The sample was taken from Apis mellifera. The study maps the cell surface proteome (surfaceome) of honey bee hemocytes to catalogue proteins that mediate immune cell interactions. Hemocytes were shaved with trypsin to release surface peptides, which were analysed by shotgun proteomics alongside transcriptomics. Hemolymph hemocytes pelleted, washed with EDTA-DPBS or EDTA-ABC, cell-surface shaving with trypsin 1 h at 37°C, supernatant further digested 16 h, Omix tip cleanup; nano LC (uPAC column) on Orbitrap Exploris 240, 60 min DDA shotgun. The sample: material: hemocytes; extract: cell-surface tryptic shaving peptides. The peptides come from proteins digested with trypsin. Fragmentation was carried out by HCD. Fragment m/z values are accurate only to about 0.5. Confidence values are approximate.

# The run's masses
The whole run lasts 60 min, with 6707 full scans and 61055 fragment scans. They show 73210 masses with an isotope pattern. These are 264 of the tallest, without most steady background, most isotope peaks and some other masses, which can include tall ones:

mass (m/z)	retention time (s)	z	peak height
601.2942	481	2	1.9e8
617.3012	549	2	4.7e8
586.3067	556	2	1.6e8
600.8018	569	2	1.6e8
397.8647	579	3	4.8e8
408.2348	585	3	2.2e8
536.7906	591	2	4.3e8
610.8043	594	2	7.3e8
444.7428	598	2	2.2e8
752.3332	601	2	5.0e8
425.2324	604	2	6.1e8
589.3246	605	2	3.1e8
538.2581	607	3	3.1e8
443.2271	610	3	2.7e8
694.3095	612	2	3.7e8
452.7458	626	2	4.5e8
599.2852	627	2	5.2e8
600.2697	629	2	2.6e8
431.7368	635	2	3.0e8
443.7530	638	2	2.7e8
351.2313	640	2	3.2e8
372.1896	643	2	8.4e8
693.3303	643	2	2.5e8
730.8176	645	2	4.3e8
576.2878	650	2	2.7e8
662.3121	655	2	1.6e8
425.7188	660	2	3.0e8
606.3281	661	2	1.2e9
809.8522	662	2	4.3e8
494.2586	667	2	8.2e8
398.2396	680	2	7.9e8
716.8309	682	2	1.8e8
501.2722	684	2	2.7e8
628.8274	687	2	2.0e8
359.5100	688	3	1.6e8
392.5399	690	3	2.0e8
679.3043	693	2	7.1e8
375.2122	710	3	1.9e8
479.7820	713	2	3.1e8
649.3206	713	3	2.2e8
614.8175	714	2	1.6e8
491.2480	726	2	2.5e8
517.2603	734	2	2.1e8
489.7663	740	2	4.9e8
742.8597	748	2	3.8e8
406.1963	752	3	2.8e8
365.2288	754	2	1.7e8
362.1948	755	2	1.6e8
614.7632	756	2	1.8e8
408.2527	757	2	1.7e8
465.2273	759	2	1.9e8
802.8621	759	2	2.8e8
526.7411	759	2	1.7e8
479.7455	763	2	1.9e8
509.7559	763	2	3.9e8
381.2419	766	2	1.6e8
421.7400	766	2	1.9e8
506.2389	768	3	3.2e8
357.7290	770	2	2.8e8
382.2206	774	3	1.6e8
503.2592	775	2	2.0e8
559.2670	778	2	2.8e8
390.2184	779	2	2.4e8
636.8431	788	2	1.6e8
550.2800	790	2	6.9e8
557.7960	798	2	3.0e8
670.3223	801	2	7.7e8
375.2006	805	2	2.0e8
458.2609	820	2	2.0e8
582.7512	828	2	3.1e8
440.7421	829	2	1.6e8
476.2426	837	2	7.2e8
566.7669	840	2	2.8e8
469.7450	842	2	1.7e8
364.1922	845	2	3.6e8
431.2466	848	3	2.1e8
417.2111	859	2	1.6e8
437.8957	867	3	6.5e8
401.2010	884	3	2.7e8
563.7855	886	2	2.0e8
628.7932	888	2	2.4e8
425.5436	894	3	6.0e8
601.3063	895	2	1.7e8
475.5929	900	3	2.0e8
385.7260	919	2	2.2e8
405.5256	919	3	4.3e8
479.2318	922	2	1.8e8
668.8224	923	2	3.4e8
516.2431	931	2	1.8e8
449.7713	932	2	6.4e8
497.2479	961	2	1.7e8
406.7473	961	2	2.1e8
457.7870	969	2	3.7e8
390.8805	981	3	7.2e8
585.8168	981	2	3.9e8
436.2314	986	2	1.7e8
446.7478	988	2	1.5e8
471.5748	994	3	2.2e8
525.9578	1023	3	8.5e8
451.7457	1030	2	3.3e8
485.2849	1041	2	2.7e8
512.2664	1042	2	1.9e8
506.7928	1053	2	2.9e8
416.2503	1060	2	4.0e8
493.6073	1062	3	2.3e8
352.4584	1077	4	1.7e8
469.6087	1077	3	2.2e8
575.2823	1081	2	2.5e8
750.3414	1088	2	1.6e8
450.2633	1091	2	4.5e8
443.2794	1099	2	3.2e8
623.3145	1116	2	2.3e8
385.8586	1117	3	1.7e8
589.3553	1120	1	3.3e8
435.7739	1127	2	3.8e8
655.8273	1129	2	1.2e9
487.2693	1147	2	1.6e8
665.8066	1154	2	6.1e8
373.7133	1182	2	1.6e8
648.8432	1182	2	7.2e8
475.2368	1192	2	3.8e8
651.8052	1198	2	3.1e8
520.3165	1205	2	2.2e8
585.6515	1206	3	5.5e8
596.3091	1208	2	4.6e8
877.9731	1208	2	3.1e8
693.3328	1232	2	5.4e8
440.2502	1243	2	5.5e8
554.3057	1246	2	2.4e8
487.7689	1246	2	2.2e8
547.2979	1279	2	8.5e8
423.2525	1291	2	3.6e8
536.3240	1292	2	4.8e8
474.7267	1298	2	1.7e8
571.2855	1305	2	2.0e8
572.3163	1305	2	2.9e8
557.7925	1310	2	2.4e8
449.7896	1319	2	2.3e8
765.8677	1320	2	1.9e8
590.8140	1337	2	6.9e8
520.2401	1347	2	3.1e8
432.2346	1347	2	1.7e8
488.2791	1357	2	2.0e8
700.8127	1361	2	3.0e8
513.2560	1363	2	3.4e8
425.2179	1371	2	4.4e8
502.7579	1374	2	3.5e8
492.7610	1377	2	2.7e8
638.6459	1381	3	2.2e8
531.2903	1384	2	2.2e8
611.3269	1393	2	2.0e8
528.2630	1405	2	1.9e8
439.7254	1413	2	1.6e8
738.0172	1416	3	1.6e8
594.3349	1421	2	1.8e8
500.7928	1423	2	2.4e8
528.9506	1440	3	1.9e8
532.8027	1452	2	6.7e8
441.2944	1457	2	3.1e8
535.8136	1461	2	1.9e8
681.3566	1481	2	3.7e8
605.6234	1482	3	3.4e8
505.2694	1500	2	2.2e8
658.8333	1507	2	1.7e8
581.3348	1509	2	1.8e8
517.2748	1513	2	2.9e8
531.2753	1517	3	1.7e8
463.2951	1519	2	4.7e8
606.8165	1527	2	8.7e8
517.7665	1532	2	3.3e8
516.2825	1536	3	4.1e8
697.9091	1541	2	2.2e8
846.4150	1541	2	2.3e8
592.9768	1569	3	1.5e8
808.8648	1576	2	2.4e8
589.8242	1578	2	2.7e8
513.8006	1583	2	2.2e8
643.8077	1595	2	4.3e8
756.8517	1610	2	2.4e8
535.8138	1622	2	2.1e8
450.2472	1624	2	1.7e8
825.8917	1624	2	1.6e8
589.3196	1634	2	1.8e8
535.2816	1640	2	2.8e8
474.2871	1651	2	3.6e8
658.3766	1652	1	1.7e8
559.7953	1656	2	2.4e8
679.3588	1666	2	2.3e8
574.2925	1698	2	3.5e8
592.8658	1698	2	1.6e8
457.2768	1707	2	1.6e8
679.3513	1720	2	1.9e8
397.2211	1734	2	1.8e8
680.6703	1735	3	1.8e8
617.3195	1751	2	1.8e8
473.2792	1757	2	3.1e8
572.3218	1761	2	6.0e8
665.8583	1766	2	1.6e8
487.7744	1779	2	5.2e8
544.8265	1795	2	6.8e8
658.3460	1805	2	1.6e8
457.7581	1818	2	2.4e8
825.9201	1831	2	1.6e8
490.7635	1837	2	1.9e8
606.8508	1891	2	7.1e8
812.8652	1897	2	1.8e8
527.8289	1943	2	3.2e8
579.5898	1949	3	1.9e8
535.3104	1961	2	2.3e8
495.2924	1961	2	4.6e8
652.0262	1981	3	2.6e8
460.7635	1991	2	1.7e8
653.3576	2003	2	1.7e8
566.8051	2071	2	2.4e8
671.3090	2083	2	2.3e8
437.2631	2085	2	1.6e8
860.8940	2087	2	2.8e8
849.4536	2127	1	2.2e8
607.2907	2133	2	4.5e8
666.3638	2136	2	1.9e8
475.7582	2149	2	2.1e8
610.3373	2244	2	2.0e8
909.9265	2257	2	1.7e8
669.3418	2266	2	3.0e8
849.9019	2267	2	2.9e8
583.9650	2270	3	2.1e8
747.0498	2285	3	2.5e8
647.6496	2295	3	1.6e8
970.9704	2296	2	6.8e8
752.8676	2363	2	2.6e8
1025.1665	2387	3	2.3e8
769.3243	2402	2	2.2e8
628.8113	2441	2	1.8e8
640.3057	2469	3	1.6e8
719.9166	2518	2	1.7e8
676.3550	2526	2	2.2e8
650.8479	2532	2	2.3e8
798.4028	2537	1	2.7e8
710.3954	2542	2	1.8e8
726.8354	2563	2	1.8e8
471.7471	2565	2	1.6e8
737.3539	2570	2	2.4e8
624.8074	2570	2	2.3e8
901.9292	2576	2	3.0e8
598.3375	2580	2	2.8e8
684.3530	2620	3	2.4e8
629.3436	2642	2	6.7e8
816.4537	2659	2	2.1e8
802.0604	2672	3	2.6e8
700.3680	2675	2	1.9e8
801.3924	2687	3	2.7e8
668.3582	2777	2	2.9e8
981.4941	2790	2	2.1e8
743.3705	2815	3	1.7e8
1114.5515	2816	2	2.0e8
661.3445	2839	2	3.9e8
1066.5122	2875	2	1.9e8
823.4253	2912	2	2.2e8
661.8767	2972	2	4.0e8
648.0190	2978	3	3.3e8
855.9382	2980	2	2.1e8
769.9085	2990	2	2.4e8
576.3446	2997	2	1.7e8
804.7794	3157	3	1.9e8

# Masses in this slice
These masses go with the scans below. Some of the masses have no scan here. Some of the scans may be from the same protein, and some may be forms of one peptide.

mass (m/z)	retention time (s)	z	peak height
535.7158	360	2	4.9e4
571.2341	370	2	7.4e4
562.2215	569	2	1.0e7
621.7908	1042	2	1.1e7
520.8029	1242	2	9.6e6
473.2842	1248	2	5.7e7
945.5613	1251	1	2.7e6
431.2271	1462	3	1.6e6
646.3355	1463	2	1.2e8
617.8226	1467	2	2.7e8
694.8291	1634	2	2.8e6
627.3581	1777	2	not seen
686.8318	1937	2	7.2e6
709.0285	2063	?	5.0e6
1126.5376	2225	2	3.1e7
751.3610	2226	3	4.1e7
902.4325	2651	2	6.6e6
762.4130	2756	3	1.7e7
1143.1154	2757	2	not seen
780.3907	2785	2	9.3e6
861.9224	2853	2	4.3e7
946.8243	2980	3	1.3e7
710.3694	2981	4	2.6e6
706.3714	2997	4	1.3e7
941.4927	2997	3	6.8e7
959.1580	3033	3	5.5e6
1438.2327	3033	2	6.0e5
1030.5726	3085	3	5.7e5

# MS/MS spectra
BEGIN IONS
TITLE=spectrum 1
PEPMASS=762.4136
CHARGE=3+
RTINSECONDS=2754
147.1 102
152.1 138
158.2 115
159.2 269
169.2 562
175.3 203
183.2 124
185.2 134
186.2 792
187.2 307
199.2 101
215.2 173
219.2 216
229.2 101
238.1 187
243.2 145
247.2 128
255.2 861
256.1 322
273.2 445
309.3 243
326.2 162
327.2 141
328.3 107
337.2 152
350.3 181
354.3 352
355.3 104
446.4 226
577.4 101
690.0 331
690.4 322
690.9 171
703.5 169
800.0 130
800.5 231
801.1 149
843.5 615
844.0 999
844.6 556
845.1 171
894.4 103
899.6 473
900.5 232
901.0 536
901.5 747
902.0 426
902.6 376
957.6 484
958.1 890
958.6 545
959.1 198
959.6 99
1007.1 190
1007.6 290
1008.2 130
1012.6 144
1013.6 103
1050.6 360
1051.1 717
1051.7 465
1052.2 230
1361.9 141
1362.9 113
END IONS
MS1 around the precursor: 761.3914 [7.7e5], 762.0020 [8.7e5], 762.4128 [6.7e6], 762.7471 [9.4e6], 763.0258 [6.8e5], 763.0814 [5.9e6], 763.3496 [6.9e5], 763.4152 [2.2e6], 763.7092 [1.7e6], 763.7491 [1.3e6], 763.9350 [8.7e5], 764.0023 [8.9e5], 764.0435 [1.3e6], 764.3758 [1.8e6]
Rank 1: GQSVLDSGYPIRIPVGAETLGR (near certain)
Protein: ATP synthase subunit beta (551766, A0A7M7GTH2)
Assigned peaks: {"y(1)": 175.3, "y(4)": 446.4, "y(7)": 703.5, "y(9)": 899.6, "y(10)": 1012.6, "y(13)++": 690.0, "y(15)++": 800.0, "y(16)++": 843.5, "y(17)++": 901.0, "y(18)++": 957.6, "y(19)++": 1007.1, "y(20)++": 1050.6, "b(2)": 186.2, "b(3)": 273.2, "y(2)-NH3": 215.2, "b(2)-NH3": 169.2, "b(3)-H2O": 255.2, "b(4)-H2O": 354.3, "a(2) or y(1)-NH3": 158.2, "b(4)-H2O isotope": 355.3, "y(9) isotope": 900.5, "y(10) isotope": 1013.6}

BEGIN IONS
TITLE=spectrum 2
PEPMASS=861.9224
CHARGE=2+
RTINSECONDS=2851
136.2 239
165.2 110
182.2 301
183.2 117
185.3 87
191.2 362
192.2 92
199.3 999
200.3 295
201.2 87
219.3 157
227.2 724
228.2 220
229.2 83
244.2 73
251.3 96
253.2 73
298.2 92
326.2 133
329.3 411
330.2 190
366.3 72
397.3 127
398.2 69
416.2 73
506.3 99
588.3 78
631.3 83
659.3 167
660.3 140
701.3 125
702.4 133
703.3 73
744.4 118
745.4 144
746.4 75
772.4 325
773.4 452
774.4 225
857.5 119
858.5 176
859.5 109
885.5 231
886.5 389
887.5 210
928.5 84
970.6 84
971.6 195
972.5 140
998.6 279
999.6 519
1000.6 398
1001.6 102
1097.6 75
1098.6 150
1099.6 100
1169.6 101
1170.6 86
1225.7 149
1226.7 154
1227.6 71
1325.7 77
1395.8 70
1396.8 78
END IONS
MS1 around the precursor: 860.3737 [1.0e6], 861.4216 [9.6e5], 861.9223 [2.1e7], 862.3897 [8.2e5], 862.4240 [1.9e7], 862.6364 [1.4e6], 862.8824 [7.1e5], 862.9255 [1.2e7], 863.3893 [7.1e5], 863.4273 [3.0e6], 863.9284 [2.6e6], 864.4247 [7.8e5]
Rank 1: ILAGDYDHLPEVAFY (likely)
Protein: ATP synthase subunit beta (551766, A0A7M7GTH2), if the peptide is right
Assigned peaks: {"y(1)": 182.2, "y(2)": 329.3, "b(2)": 227.2, "b(3)": 298.2, "b(8)": 885.5, "b(9)": 998.6, "y(1)-NH3": 165.2, "a(2)": 199.3, "a(8)": 857.5, "a(9)": 970.6, "Imm-Y": 136.2}

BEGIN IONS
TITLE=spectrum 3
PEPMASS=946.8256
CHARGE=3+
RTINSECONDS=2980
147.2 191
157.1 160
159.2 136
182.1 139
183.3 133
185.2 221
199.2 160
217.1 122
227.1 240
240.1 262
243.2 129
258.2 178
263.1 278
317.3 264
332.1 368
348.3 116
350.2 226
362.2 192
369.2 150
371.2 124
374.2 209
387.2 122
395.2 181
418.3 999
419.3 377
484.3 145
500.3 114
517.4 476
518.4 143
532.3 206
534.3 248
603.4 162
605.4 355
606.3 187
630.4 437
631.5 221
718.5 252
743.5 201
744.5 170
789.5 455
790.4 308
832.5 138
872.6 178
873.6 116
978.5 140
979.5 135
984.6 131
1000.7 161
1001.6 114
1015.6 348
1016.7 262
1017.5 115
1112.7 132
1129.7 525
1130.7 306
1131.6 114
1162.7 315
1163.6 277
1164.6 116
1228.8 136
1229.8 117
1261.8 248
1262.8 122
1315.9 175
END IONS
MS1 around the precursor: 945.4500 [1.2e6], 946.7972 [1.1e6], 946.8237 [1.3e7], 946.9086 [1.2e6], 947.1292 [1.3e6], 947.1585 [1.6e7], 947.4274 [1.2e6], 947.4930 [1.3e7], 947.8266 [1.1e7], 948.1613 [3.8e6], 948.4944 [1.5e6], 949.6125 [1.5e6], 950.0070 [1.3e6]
Rank 1: LAPIHADAPEFVDM(ox)SVEQEILVTGIK (near certain)
Protein: ATP synthase subunit beta (551766, A0A7M7GTH2)
Assigned peaks: {"y(1)": 147.2, "y(3)": 317.3, "y(3)++": 159.2, "y(4)": 418.3, "y(5)": 517.4, "y(6)": 630.4, "y(7)": 743.5, "y(8)": 872.6, "y(9)": 1000.7, "y(10)": 1129.7, "y(11)": 1228.8, "y(12)": 1315.9, "b(2)": 185.2, "b(5)": 532.3, "b(6)": 603.4, "b(7)": 718.5, "b(10)": 1015.6, "b(11)": 1162.7, "b(12)": 1261.8, "y(2)-NH3": 243.2, "y(10)-NH3": 1112.7, "a(2)": 157.1, "b(8)++ or b(4)": 395.2, "b(8) or y(14)++": 789.5, "y(4) isotope": 419.3, "y(5) isotope": 518.4, "y(8) isotope": 873.6, "y(9) isotope": 1001.6, "b(10) isotope": 1016.7, "y(10) isotope": 1130.7, "b(11) isotope": 1163.6, "y(11) isotope": 1229.8, "b(12) isotope": 1262.8}

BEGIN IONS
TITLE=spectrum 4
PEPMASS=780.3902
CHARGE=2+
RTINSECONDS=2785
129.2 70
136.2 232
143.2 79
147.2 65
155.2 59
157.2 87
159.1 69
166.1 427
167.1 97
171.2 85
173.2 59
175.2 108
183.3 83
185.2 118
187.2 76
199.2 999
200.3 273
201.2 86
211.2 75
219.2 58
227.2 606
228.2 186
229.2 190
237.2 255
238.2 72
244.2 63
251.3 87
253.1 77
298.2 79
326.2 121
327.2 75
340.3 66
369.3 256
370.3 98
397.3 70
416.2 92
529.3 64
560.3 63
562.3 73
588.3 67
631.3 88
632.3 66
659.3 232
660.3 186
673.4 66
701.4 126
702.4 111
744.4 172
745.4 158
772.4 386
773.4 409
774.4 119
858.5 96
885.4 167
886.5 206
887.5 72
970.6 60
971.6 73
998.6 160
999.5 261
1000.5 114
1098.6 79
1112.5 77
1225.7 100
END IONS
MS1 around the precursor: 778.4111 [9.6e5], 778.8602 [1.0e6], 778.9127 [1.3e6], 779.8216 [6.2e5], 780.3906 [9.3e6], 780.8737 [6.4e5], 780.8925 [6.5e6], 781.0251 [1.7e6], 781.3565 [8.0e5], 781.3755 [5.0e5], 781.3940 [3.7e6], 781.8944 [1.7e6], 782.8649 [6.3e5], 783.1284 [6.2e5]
Rank 1: ILAGDYDHLPEVAF (likely)
Protein: ATP synthase subunit beta (551766, A0A7M7GTH2), if the peptide is right
Assigned peaks: {"y(1)": 166.1, "y(2)": 237.2, "y(5)": 562.3, "b(2)": 227.2, "b(3)": 298.2, "b(8)": 885.4, "b(9)": 998.6, "y(2)-H2O": 219.2, "a(2)": 199.2, "a(9)": 970.6, "Imm-Y": 136.2}

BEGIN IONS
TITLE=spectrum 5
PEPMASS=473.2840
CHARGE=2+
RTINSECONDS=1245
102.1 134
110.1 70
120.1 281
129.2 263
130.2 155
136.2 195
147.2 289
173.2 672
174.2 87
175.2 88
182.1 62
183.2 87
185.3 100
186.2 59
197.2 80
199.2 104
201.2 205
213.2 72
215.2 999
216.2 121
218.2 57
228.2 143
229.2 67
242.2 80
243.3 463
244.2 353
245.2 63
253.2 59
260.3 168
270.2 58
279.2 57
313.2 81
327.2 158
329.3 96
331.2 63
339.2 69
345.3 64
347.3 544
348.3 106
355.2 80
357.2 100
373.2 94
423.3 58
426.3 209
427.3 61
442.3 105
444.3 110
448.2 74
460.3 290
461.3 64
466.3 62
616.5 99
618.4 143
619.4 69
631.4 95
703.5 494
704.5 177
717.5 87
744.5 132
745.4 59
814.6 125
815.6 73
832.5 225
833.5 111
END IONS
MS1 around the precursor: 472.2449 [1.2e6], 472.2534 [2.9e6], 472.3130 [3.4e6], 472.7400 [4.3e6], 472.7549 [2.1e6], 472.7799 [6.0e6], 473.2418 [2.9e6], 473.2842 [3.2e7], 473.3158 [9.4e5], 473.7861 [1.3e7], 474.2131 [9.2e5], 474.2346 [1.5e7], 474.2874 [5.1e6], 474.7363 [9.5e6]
Rank 1: IESGVISLK (near certain)
Protein: ATP synthase subunit beta (551766, A0A7M7GTH2)
Assigned peaks: {"y(1)": 147.2, "y(2)": 260.3, "y(3)": 347.3, "y(4)": 460.3, "y(6)": 616.5, "y(7)": 703.5, "y(8)": 832.5, "b(2)": 243.3, "y(1)-H2O": 129.2, "y(2)-H2O": 242.2, "y(3)-H2O": 329.3, "y(8)-H2O": 814.6, "a(2)": 215.2, "y(4) isotope": 461.3, "y(7) isotope": 704.5, "y(8) isotope": 833.5}

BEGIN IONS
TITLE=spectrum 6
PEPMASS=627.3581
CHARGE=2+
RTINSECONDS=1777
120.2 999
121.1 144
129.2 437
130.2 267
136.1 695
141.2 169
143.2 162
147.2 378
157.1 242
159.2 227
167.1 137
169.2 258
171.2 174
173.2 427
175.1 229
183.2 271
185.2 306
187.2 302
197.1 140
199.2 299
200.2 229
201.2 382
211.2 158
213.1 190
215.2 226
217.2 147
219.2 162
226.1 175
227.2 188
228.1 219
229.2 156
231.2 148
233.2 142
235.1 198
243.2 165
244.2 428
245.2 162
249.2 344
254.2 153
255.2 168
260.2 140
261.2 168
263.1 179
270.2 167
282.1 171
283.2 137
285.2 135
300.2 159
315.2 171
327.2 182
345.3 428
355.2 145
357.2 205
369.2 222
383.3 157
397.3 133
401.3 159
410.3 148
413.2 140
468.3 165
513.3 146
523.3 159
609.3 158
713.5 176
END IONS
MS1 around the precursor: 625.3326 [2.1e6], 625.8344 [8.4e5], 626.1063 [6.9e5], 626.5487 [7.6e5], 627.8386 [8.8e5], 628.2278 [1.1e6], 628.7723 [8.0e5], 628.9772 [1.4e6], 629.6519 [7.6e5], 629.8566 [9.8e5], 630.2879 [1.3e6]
Rank 1: EGIAGLPTAVPTK (toss-up)
Protein: Autophagy-related protein 16 isoform X1 (LOC725024, A0A7M7MNM4), if the peptide is right
Assigned peaks: {"y(1)": 147.2, "y(3)": 345.3, "y(7)": 713.5, "b(2)": 187.2, "b(3)": 300.2, "y(1)-H2O": 129.2, "b(2)-H2O": 169.2, "b(3)-H2O": 282.1, "b(5)-H2O": 410.3, "b(6)-H2O": 523.3, "a(2)": 159.2}

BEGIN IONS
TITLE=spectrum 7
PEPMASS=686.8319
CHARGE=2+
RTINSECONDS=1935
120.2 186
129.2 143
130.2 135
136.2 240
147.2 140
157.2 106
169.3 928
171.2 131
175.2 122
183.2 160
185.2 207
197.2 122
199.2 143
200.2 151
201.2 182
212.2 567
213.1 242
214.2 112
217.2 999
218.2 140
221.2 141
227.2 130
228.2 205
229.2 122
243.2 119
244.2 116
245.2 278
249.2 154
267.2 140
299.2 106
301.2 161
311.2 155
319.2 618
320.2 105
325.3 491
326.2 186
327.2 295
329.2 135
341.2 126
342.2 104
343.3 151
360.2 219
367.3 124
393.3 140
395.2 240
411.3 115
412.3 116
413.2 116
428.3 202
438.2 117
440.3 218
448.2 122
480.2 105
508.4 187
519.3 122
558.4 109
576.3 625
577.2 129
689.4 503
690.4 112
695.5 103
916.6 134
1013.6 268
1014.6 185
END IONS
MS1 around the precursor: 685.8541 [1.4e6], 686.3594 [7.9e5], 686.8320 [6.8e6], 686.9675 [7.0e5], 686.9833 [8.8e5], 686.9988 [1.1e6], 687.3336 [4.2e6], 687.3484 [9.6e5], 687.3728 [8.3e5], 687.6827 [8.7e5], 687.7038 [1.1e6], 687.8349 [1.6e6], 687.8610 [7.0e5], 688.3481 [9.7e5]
Rank 1: IMDPNIIGAEHY (near certain)
Protein: ATP synthase subunit beta (551766, A0A7M7GTH2)
Assigned peaks: {"y(2)": 319.2, "y(3)": 448.2, "y(4)": 519.3, "y(5)": 576.3, "y(6)": 689.4, "y(8)": 916.6, "y(9)": 1013.6, "b(2)": 245.2, "b(3)": 360.2, "y(2)-H2O": 301.2, "b(2)-H2O": 227.2, "a(2)": 217.2, "Imm-Y": 136.2, "y(5) isotope": 577.2, "y(6) isotope": 690.4, "y(9) isotope": 1014.6}

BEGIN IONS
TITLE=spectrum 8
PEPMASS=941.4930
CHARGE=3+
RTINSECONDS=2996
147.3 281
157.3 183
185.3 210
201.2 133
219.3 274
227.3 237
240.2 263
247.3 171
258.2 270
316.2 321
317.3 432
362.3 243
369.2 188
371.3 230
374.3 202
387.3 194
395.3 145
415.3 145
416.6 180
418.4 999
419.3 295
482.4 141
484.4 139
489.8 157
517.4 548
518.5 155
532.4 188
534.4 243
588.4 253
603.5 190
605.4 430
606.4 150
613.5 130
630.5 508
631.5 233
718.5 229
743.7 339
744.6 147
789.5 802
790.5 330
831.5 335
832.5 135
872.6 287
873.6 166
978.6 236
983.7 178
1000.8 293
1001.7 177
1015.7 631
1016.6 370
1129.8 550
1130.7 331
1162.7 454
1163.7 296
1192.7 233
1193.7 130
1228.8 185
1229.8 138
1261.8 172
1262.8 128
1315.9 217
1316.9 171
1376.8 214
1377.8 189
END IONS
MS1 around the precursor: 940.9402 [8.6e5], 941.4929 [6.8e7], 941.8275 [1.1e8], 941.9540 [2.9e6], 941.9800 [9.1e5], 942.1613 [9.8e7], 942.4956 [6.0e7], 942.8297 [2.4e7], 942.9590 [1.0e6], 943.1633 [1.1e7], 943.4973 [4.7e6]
Relative to scan 3, the neutral mass is about 16.00 Da lighter. Shared peaks include that scan's y(5), y(6), y(7), y(8), y(9), y(10), y(11) and y(12).
Rank 1: LAPIHADAPEFVDMSVEQEILVTGIK (near certain)
Protein: ATP synthase subunit beta (551766, A0A7M7GTH2)
Assigned peaks: {"y(1)": 147.3, "y(3)": 317.3, "y(4)": 418.4, "y(5)": 517.4, "y(6)": 630.5, "y(7)": 743.7, "y(8)": 872.6, "y(9)": 1000.8, "y(10)": 1129.8, "y(11)": 1228.8, "y(12)": 1315.9, "b(2)": 185.3, "b(5)": 532.4, "b(6)": 603.5, "b(7)": 718.5, "b(8)": 789.5, "b(10)": 1015.7, "b(11)": 1162.7, "b(12)": 1261.8, "b(13)": 1376.8, "y(6)-NH3": 613.5, "y(9)-NH3": 983.7, "a(2)": 157.3, "b(8)++ or b(4)": 395.3, "y(4) isotope": 419.3, "y(5) isotope": 518.5, "y(7) isotope": 744.6, "b(8) isotope": 790.5, "y(8) isotope": 873.6, "y(9) isotope": 1001.7, "b(10) isotope": 1016.6, "y(10) isotope": 1130.7, "b(11) isotope": 1163.7, "y(11) isotope": 1229.8, "b(12) isotope": 1262.8, "y(12) isotope": 1316.9, "b(13) isotope": 1377.8}

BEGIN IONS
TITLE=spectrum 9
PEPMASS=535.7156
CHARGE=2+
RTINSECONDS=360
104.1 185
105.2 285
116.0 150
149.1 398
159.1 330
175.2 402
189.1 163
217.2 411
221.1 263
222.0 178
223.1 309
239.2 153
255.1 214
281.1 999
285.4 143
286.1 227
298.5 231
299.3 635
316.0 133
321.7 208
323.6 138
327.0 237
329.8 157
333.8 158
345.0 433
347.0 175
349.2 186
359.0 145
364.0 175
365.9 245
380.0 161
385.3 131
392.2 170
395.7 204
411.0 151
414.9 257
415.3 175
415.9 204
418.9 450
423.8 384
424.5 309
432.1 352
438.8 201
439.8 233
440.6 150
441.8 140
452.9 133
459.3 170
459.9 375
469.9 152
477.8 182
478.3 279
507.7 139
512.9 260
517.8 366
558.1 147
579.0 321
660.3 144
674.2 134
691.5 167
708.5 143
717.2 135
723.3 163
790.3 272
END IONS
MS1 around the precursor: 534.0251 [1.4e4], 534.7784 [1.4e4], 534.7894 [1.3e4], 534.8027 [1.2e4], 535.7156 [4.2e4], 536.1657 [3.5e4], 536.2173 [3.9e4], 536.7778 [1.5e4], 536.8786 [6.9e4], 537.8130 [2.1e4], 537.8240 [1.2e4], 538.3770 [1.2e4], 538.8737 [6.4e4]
Rank 1: TDMGSM(ox)QER (very likely)
Protein: ATP synthase subunit beta (551766, A0A7M7GTH2)
Assigned peaks: {"y(1)": 175.2, "y(3)": 432.1, "y(4)": 579.0, "y(5)++": 333.8, "y(6)": 723.3, "b(2)": 217.2, "a(2)": 189.1, "Imm-M": 104.1}

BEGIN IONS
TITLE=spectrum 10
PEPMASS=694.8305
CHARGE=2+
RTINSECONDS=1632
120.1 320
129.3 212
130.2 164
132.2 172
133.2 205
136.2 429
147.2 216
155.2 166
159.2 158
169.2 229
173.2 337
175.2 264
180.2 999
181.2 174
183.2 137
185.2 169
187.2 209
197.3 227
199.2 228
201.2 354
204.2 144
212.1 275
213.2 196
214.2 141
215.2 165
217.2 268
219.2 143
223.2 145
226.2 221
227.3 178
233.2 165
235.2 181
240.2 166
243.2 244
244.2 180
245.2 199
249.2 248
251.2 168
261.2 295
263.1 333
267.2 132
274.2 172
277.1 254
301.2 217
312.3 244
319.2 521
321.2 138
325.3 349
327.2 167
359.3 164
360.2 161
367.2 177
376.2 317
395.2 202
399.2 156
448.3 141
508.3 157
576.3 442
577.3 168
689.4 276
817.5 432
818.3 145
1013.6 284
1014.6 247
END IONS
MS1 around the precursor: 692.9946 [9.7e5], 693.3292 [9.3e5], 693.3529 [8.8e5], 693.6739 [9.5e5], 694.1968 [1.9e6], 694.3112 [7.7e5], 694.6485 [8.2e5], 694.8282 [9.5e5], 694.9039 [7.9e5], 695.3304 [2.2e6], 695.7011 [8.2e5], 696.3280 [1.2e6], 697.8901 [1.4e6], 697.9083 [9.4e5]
Relative to scan 7, this peptide measures about 16.00 Da heavier. The peaks in common include scan 7's y(2), y(3), y(5), y(6) and y(9). Shifted by that mass: scan 7's b(2) to 261.2, b(3) to 376.2.
Rank 1: IM(ox)DPNIIGAEHY (near certain)
Protein: ATP synthase subunit beta (551766, A0A7M7GTH2)
Assigned peaks: {"y(2)": 319.2, "y(3)": 448.3, "y(5)": 576.3, "y(6)": 689.4, "y(9)": 1013.6, "b(2)": 261.2, "b(3)": 376.2, "y(2)-H2O": 301.2, "b(2)-H2O": 243.2, "a(2)": 233.2, "Imm-Y": 136.2, "y(5) isotope": 577.3}

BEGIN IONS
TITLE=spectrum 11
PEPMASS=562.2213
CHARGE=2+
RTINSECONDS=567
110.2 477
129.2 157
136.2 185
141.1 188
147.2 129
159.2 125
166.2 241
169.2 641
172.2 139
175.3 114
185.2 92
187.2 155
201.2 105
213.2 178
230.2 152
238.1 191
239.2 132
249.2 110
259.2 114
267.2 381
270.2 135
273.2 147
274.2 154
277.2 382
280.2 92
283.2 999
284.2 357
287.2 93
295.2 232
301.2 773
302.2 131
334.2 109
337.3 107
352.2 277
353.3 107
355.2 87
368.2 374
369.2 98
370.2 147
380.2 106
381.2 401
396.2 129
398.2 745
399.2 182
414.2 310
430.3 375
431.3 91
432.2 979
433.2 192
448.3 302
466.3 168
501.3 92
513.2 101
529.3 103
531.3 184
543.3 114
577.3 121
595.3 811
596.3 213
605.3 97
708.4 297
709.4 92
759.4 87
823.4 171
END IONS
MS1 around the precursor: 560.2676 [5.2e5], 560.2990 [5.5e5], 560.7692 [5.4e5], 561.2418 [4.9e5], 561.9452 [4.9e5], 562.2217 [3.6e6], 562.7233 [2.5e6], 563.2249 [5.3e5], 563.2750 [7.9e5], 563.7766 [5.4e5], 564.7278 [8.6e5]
Rank 1: EGNDLYHEM(ox) (near certain)
Protein: ATP synthase subunit beta (551766, A0A7M7GTH2)
Assigned peaks: {"y(1)": 166.2, "y(2)": 295.2, "y(3)": 432.2, "y(4)": 595.3, "y(5)": 708.4, "y(6)": 823.4, "b(2)": 187.2, "b(3)": 301.2, "b(5)": 529.3, "y(2)-H2O": 277.2, "y(3)-H2O": 414.2, "y(4)-H2O": 577.3, "b(2)-H2O": 169.2, "b(3)-H2O": 283.2, "b(4)-H2O": 398.2, "a(2)": 159.2, "a(3)": 273.2, "Imm-H": 110.2, "Imm-Y": 136.2, "y(3) isotope": 433.2, "y(4) isotope": 596.3, "y(5) isotope": 709.4}

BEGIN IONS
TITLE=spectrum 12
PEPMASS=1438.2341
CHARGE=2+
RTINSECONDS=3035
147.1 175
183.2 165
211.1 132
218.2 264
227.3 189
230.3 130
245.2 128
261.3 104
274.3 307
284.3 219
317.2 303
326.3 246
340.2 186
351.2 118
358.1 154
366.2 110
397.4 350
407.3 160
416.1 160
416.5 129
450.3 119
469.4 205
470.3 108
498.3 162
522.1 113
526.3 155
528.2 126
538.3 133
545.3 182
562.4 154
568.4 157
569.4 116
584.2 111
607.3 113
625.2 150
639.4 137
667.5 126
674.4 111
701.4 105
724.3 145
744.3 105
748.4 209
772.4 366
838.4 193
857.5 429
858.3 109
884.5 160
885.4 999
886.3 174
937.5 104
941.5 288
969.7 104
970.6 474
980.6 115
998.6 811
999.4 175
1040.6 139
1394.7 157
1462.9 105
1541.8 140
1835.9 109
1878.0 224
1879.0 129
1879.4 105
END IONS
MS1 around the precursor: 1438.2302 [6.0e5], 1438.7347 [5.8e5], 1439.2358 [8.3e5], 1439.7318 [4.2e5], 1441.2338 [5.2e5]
Rank 1: ILAGDYDHLPEVAFYMVGPIEEVVAK (near certain)
Protein: ATP synthase subunit beta (551766, A0A7M7GTH2)
Assigned peaks: {"y(1)": 147.1, "y(2)": 218.2, "y(3)": 317.2, "y(5)": 545.3, "y(6)": 674.4, "y(8)": 884.5, "y(9)": 941.5, "y(10)": 1040.6, "y(17)": 1878.0, "b(2)": 227.3, "b(5)": 470.3, "b(7)": 748.4, "b(8)": 885.4, "b(9)": 998.6, "b(13)": 1394.7, "b(14)": 1541.8, "b(16)": 1835.9, "b(9)-H2O": 980.6, "a(8)": 857.5, "a(9)": 970.6, "b(8) isotope": 886.3, "b(9) isotope": 999.4, "y(17) isotope": 1879.0}

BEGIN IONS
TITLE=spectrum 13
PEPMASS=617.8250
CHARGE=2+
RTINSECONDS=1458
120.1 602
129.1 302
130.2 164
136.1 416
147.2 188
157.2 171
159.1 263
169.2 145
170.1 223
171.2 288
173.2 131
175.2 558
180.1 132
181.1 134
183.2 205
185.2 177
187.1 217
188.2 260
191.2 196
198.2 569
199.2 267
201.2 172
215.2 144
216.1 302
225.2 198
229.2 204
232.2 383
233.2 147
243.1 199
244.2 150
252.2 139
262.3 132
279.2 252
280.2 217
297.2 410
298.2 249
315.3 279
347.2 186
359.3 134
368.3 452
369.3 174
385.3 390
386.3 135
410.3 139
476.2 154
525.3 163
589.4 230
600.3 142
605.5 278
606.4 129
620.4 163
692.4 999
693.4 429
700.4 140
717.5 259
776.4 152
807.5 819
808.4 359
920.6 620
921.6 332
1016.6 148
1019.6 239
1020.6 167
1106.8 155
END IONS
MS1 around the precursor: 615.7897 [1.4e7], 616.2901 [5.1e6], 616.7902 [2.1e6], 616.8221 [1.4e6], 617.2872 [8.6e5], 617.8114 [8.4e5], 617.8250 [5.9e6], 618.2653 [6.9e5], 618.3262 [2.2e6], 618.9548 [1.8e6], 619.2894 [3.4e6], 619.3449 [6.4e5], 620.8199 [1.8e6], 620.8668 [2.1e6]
Rank 1: QSVLDSGYPIR (near certain)
Protein: ATP synthase subunit beta (551766, A0A7M7GTH2)
Assigned peaks: {"y(1)": 175.2, "y(3)": 385.3, "y(5)": 605.5, "y(6)": 692.4, "y(7)": 807.5, "y(8)": 920.6, "y(9)": 1019.6, "y(10)": 1106.8, "b(2)": 216.1, "b(3)": 315.3, "y(1)-H2O": 157.2, "y(3)-NH3": 368.3, "b(2)-H2O": 198.2, "b(3)-H2O": 297.2, "b(4)-H2O": 410.3, "b(5)-H2O": 525.3, "a(2)": 188.2, "Imm-Y": 136.1, "y(3) isotope": 386.3, "y(5) isotope": 606.4, "y(6) isotope": 693.4, "y(7) isotope": 808.4, "y(8) isotope": 921.6, "y(9) isotope": 1020.6}

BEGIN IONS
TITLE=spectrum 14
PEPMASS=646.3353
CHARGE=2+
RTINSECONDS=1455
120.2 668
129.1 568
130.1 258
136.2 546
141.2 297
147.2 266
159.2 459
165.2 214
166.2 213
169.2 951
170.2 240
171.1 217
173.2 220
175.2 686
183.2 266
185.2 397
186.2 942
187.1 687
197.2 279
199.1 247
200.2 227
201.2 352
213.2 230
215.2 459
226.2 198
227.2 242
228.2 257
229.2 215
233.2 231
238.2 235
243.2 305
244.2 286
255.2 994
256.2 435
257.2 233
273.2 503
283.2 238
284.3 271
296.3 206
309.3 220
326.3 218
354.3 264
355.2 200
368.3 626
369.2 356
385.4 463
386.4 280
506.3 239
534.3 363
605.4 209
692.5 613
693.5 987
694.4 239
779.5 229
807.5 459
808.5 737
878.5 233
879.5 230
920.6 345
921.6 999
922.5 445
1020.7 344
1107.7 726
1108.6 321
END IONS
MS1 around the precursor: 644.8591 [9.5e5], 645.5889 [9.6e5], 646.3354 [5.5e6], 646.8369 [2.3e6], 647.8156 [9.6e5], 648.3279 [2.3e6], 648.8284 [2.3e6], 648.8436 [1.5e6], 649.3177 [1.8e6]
Against scan 13, the neutral mass is about 57.02 Da heavier. Shared peaks include that scan's y(1), y(3), y(5), y(6), y(7) and y(8). Moved by the same mass: scan 13's b(2) to 273.2 (b(3) here).
Rank 1: GQSVLDSGYPIR (near certain)
Protein: ATP synthase subunit beta (551766, A0A7M7GTH2)
Assigned peaks: {"y(1)": 175.2, "y(3)": 385.4, "y(5)": 605.4, "y(6)": 692.5, "y(7)": 807.5, "y(8)": 920.6, "b(2)": 186.2, "b(3)": 273.2, "b(2)-NH3": 169.2, "b(3)-H2O": 255.2, "b(4)-H2O": 354.3, "Imm-Y": 136.2}

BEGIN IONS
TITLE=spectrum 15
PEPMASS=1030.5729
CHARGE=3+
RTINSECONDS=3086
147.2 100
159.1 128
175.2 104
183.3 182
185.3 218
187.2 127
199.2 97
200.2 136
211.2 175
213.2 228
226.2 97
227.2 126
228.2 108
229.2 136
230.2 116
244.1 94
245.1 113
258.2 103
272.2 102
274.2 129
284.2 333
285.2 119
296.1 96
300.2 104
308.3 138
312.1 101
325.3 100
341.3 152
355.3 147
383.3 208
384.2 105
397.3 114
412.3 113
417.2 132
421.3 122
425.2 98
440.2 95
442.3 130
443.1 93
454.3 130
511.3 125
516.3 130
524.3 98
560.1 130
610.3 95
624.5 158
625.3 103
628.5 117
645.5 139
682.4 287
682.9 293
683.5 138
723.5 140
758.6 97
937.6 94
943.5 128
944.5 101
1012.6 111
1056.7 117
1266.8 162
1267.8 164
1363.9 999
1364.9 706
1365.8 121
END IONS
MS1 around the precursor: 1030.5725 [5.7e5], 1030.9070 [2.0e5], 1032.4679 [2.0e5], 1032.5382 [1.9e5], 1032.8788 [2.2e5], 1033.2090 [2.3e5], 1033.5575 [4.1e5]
Rank 1: IVAVIGAVVDVQFDDALPPILNALEVQNR with an M+1 precursor (near certain)
Protein: ATP synthase subunit beta (551766, A0A7M7GTH2)
Assigned peaks: {"y(1)": 175.2, "y(3)": 417.2, "y(4)": 516.3, "y(5)": 645.5, "y(8)": 943.5, "y(9)": 1056.7, "y(11)": 1266.8, "y(12)": 1363.9, "b(2)": 213.2, "b(3)": 284.2, "b(4)": 383.3, "b(7)": 624.5, "b(8)": 723.5, "b(10)": 937.6, "a(2)": 185.3, "a(4)": 355.3, "y(12) isotope": 1364.9}

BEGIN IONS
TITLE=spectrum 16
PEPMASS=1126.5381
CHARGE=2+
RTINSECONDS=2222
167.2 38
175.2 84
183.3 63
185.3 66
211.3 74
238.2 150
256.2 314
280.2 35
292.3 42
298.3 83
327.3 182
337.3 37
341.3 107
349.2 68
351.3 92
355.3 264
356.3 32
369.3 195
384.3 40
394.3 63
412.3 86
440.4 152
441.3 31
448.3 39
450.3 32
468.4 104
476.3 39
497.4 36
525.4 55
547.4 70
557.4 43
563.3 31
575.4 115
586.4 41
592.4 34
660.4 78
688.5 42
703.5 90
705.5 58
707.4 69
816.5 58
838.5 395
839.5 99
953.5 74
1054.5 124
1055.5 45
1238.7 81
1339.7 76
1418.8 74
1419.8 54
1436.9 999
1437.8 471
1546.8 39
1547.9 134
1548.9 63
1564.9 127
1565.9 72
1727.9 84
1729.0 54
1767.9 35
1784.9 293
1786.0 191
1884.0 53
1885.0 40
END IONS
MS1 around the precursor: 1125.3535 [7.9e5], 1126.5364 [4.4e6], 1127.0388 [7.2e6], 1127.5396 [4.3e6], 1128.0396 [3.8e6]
Rank 1: IPSAVGYQPTLATDMGSMQER (near certain)
Protein: ATP synthase subunit beta (551766, A0A7M7GTH2)
Assigned peaks: {"y(1)": 175.2, "y(6)": 707.4, "y(7)": 838.5, "y(8)": 953.5, "y(9)": 1054.5, "y(11)": 1238.7, "y(12)": 1339.7, "y(13)": 1436.9, "y(14)": 1564.9, "y(15)": 1727.9, "y(16)": 1784.9, "y(17)": 1884.0, "b(2)": 211.3, "b(3)": 298.3, "b(4)": 369.3, "b(5)": 468.4, "b(6)": 525.4, "b(7)": 688.5, "b(8)": 816.5, "y(13)-H2O": 1418.8, "y(14)-H2O": 1546.8, "y(14)-NH3": 1547.9, "y(16)-NH3": 1767.9, "b(3)-H2O": 280.2, "b(4)-H2O": 351.3, "b(5)-H2O": 450.3, "a(2)": 183.3, "a(4)": 341.3, "a(5)": 440.4, "a(6)": 497.4, "a(7)": 660.4, "y(7) isotope": 839.5, "y(9) isotope": 1055.5, "y(13) isotope": 1437.8, "y(14)-NH3 isotope": 1548.9, "y(14) isotope": 1565.9, "y(15) isotope": 1729.0, "y(16) isotope": 1786.0, "y(17) isotope": 1885.0}

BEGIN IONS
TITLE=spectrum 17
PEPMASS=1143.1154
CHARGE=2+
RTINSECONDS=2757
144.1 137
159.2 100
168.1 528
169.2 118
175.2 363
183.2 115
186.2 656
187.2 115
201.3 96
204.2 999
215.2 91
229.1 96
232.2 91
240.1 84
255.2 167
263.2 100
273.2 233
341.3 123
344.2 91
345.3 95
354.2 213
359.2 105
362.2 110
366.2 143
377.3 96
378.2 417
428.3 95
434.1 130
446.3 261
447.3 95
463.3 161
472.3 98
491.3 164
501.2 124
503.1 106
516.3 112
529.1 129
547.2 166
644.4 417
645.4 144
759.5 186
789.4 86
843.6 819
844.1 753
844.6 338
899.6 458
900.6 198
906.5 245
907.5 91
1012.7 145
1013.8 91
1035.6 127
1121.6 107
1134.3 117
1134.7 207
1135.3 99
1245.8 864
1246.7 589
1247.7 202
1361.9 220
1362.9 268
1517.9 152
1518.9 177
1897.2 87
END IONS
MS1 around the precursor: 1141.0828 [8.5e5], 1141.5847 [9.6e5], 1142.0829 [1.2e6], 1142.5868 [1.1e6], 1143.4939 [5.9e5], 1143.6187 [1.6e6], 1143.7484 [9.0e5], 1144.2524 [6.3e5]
Same neutral mass as scan 1, in a different charge state and at about the same time. Shared peaks include that scan's b(2), b(3), y(1), y(4), y(9), y(10) and y(16)++.
Rank 1: GQSVLDSGYPIRIPVGAETLGR (near certain)
Protein: ATP synthase subunit beta (551766, A0A7M7GTH2)
Assigned peaks: {"y(1)": 175.2, "y(2)": 232.2, "y(3)": 345.3, "y(4)": 446.3, "y(9)": 899.6, "y(10)": 1012.7, "y(16)++": 843.6, "b(2)": 186.2, "b(3)": 273.2, "b(9)": 907.5, "y(2)-NH3": 215.2, "y(4)-H2O": 428.3, "y(13)-NH3": 1361.9, "b(2)-H2O": 168.1, "b(3)-H2O": 255.2, "b(4)-H2O": 354.2, "a(4)": 344.2, "p-H2O++": 1134.3, "y(4) isotope": 447.3, "y(9) isotope": 900.6, "y(10) isotope": 1013.8}

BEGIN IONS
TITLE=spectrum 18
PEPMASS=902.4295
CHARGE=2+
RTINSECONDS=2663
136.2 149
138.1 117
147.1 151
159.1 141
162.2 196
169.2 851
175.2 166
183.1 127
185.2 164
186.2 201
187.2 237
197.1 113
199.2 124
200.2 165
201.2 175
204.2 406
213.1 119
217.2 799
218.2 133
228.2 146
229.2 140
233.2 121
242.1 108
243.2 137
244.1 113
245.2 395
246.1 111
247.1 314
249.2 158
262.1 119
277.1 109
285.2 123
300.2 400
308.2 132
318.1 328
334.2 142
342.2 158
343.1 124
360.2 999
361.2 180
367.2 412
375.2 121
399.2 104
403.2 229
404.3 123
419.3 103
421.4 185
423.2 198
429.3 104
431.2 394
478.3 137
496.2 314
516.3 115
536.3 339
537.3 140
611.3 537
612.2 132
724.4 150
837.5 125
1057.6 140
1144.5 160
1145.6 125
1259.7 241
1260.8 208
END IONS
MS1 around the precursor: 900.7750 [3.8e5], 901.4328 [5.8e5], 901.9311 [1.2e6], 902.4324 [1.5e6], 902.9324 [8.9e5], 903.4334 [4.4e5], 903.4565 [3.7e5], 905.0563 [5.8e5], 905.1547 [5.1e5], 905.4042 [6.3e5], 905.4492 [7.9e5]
Rank 1: unassigned

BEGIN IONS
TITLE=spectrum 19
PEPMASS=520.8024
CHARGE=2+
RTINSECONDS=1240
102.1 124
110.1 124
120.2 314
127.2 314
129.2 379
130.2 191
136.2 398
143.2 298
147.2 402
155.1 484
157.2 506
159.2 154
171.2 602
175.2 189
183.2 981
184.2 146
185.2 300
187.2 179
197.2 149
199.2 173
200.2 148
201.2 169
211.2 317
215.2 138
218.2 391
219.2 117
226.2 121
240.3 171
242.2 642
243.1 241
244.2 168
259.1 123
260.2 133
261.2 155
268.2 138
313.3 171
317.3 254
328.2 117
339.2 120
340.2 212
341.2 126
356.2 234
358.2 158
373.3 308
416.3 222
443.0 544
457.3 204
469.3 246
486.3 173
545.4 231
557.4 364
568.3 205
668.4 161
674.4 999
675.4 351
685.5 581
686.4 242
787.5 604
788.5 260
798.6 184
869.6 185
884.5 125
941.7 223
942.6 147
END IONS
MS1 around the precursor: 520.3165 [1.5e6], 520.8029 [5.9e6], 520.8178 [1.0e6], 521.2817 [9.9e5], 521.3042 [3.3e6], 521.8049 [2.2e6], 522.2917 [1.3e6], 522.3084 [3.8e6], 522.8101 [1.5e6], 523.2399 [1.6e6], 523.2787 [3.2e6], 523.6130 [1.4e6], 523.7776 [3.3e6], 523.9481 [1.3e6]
Against scan 12, this peptide measures about 1834.86 Da lighter. Shared peaks include scan 12's y(1), y(2), y(3), y(5), y(6), y(8) and y(9).
Rank 1: VGPIEEVVAK (near certain)
Protein: ATP synthase subunit beta (551766, A0A7M7GTH2)
Assigned peaks: {"y(1)": 147.2, "y(2)": 218.2, "y(3)": 317.3, "y(4)": 416.3, "y(5)": 545.4, "y(6)": 674.4, "y(7)": 787.5, "y(8)": 884.5, "y(8)++": 443.0, "y(9)": 941.7, "b(2)": 157.2, "y(2)-NH3": 201.2, "a(3)": 226.2, "a(4)": 339.2, "a(2) or y(1)-H2O": 129.2, "y(6) isotope": 675.4, "y(7) isotope": 788.5, "y(9) isotope": 942.6}

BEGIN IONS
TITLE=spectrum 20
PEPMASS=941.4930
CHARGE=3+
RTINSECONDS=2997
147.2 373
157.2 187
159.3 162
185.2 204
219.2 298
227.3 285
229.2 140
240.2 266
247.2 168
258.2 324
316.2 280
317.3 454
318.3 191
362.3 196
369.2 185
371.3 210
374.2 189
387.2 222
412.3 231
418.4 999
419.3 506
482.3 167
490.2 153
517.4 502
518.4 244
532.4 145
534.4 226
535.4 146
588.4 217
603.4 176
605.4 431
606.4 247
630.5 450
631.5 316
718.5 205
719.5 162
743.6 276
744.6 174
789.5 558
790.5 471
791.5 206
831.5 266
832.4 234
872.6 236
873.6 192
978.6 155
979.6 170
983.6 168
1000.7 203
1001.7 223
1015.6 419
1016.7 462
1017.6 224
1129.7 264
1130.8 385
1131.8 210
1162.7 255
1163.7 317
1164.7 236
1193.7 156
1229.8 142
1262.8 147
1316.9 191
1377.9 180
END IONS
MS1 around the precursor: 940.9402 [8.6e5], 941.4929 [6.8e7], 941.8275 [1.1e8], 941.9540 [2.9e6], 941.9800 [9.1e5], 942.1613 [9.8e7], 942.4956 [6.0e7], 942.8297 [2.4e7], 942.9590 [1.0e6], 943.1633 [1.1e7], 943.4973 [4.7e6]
The same precursor as scan 8 and at about the same time. Recurring here: scan 8's y(3), y(4), y(5), y(6), y(7), y(8), y(9) and y(10).
Rank 1: LAPIHADAPEFVDMSVEQEILVTGIK (near certain)
Protein: ATP synthase subunit beta (551766, A0A7M7GTH2)
Assigned peaks: {"y(1)": 147.2, "y(3)": 317.3, "y(3)++": 159.3, "y(4)": 418.4, "y(5)": 517.4, "y(6)": 630.5, "y(7)": 743.6, "y(8)": 872.6, "y(9)": 1000.7, "y(10)": 1129.7, "b(2)": 185.2, "b(5)": 532.4, "b(6)": 603.4, "b(7)": 718.5, "b(8)": 789.5, "b(10)": 1015.6, "b(11)": 1162.7, "y(9)-NH3": 983.6, "a(2)": 157.2, "y(7) isotope": 744.6}

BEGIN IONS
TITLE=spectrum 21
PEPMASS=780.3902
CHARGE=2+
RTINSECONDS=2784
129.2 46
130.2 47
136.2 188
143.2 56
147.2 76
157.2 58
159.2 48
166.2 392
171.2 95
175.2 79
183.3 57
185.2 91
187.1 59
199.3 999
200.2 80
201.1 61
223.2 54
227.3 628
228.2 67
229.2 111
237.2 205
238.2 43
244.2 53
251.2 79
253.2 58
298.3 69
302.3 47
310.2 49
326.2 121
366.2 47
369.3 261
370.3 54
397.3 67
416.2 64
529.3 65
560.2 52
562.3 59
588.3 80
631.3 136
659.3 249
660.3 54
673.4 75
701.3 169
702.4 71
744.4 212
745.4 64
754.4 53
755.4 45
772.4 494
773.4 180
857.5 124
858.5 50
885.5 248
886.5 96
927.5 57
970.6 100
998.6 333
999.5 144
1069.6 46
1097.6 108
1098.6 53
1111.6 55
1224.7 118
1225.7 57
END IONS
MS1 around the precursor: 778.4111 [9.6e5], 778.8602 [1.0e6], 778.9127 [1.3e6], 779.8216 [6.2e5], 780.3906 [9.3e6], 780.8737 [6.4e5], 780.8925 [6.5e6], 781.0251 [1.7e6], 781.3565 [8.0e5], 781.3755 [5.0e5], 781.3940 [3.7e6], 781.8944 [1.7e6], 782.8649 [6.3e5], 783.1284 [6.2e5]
Against scan 12, this peptide measures about 1315.69 Da lighter. Shared peaks include scan 12's b(2), b(8) and b(9). Moved by the same mass: that scan's y(17) to 562.3 (y(5) here).
Rank 1: ILAGDYDHLPEVAF (near certain)
Protein: ATP synthase subunit beta (551766, A0A7M7GTH2)
Assigned peaks: {"y(1)": 166.2, "y(2)": 237.2, "y(5)": 562.3, "y(8)": 927.5, "b(2)": 227.3, "b(3)": 298.3, "b(8)": 885.5, "b(9)": 998.6, "b(11)": 1224.7, "a(2)": 199.3, "a(8)": 857.5, "a(9)": 970.6, "p-NH3++": 772.4, "Imm-Y": 136.2, "b(8) isotope": 886.5, "b(9) isotope": 999.5, "b(11) isotope": 1225.7}

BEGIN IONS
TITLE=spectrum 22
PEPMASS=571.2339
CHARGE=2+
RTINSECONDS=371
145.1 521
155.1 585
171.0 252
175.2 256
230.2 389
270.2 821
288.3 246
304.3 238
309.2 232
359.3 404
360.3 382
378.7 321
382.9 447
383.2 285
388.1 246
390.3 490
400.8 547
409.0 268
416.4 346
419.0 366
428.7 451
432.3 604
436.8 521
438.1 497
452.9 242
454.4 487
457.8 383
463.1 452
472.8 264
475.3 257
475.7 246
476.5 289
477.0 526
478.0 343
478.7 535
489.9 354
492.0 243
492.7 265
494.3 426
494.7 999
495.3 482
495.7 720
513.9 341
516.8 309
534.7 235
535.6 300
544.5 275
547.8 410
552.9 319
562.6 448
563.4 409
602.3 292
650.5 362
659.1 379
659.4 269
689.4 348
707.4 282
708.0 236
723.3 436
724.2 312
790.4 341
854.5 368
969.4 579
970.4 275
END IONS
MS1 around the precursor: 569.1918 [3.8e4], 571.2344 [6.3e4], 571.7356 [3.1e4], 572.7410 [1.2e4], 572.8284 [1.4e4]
Relative to scan 9, this peptide measures about 71.04 Da heavier. Recurring here: that scan's y(1) and y(3). Moved by the same mass: that scan's b(2) to 288.3 (b(3) here), y(4) to 650.5 (y(5) here).
Rank 1: ATDM(ox)GSMQER (very likely); else ATDMGSM(ox)QER (long shot)
Protein: ATP synthase subunit beta (551766, A0A7M7GTH2)
Assigned peaks under the best match: {"y(1)": 175.2, "y(2)": 304.3, "y(3)": 432.3, "y(5)": 650.5, "y(6)": 707.4, "y(7)": 854.5, "y(8)": 969.4, "b(3)": 288.3, "b(5)": 492.0, "b(2)-H2O": 155.1, "b(3)-H2O": 270.2, "a(2)": 145.1, "p-H2O++": 562.6, "y(8) isotope": 970.4}

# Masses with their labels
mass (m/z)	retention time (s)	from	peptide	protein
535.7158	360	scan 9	TDMGSM(ox)QER	ATP synthase subunit beta (A0A7M7GTH2)
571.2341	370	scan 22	ATDM(ox)GSMQER (site uncertain)	ATP synthase subunit beta (A0A7M7GTH2)
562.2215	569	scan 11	EGNDLYHEM(ox)	ATP synthase subunit beta (A0A7M7GTH2)
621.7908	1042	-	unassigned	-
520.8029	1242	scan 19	VGPIEEVVAK	ATP synthase subunit beta (A0A7M7GTH2)
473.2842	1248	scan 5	IESGVISLK	ATP synthase subunit beta (A0A7M7GTH2)
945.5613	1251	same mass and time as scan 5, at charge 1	IESGVISLK	ATP synthase subunit beta (A0A7M7GTH2)
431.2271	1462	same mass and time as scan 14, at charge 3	GQSVLDSGYPIR	ATP synthase subunit beta (A0A7M7GTH2)
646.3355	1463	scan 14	GQSVLDSGYPIR	ATP synthase subunit beta (A0A7M7GTH2)
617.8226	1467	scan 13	QSVLDSGYPIR	ATP synthase subunit beta (A0A7M7GTH2)
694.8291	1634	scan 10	IM(ox)DPNIIGAEHY	ATP synthase subunit beta (A0A7M7GTH2)
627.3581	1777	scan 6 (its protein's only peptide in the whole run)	EGIAGLPTAVPTK (uncertain)	Autophagy-related protein 16 isoform X1 (A0A7M7MNM4), if the peptide is right (rests on one peptide)
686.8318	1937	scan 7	IMDPNIIGAEHY	ATP synthase subunit beta (A0A7M7GTH2)
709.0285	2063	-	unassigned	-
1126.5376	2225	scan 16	IPSAVGYQPTLATDMGSMQER	ATP synthase subunit beta (A0A7M7GTH2)
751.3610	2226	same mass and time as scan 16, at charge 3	IPSAVGYQPTLATDMGSMQER	ATP synthase subunit beta (A0A7M7GTH2)
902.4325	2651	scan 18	unassigned	-
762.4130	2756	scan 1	GQSVLDSGYPIRIPVGAETLGR	ATP synthase subunit beta (A0A7M7GTH2)
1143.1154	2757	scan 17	GQSVLDSGYPIRIPVGAETLGR	ATP synthase subunit beta (A0A7M7GTH2)
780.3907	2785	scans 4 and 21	ILAGDYDHLPEVAF	ATP synthase subunit beta (A0A7M7GTH2)
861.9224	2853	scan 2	ILAGDYDHLPEVAFY (uncertain)	ATP synthase subunit beta (A0A7M7GTH2), if the peptide is right
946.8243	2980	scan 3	LAPIHADAPEFVDM(ox)SVEQEILVTGIK	ATP synthase subunit beta (A0A7M7GTH2)
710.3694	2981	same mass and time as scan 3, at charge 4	LAPIHADAPEFVDM(ox)SVEQEILVTGIK	ATP synthase subunit beta (A0A7M7GTH2)
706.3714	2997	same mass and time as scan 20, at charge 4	LAPIHADAPEFVDMSVEQEILVTGIK	ATP synthase subunit beta (A0A7M7GTH2)
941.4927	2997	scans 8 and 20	LAPIHADAPEFVDMSVEQEILVTGIK	ATP synthase subunit beta (A0A7M7GTH2)
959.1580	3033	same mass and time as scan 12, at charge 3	ILAGDYDHLPEVAFYMVGPIEEVVAK	ATP synthase subunit beta (A0A7M7GTH2)
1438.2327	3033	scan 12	ILAGDYDHLPEVAFYMVGPIEEVVAK	ATP synthase subunit beta (A0A7M7GTH2)
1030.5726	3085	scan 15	IVAVIGAVVDVQFDDALPPILNALEVQNR with an M+1 precursor	ATP synthase subunit beta (A0A7M7GTH2)

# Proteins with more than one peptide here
- Scans 1, 3, 5, 7, 8, 9, 10, 11, 12, 13, 14, 15, 16, 17, 19, 20, 21 and 22: 14 peptides of ATP synthase subunit beta (551766, A0A7M7GTH2). These scans cover residues 53-81, 112-133, 153-178, 232-249, 315-335, 397-408 and 484-509 of its 516 residues. Scans 2 and 4 may belong here too.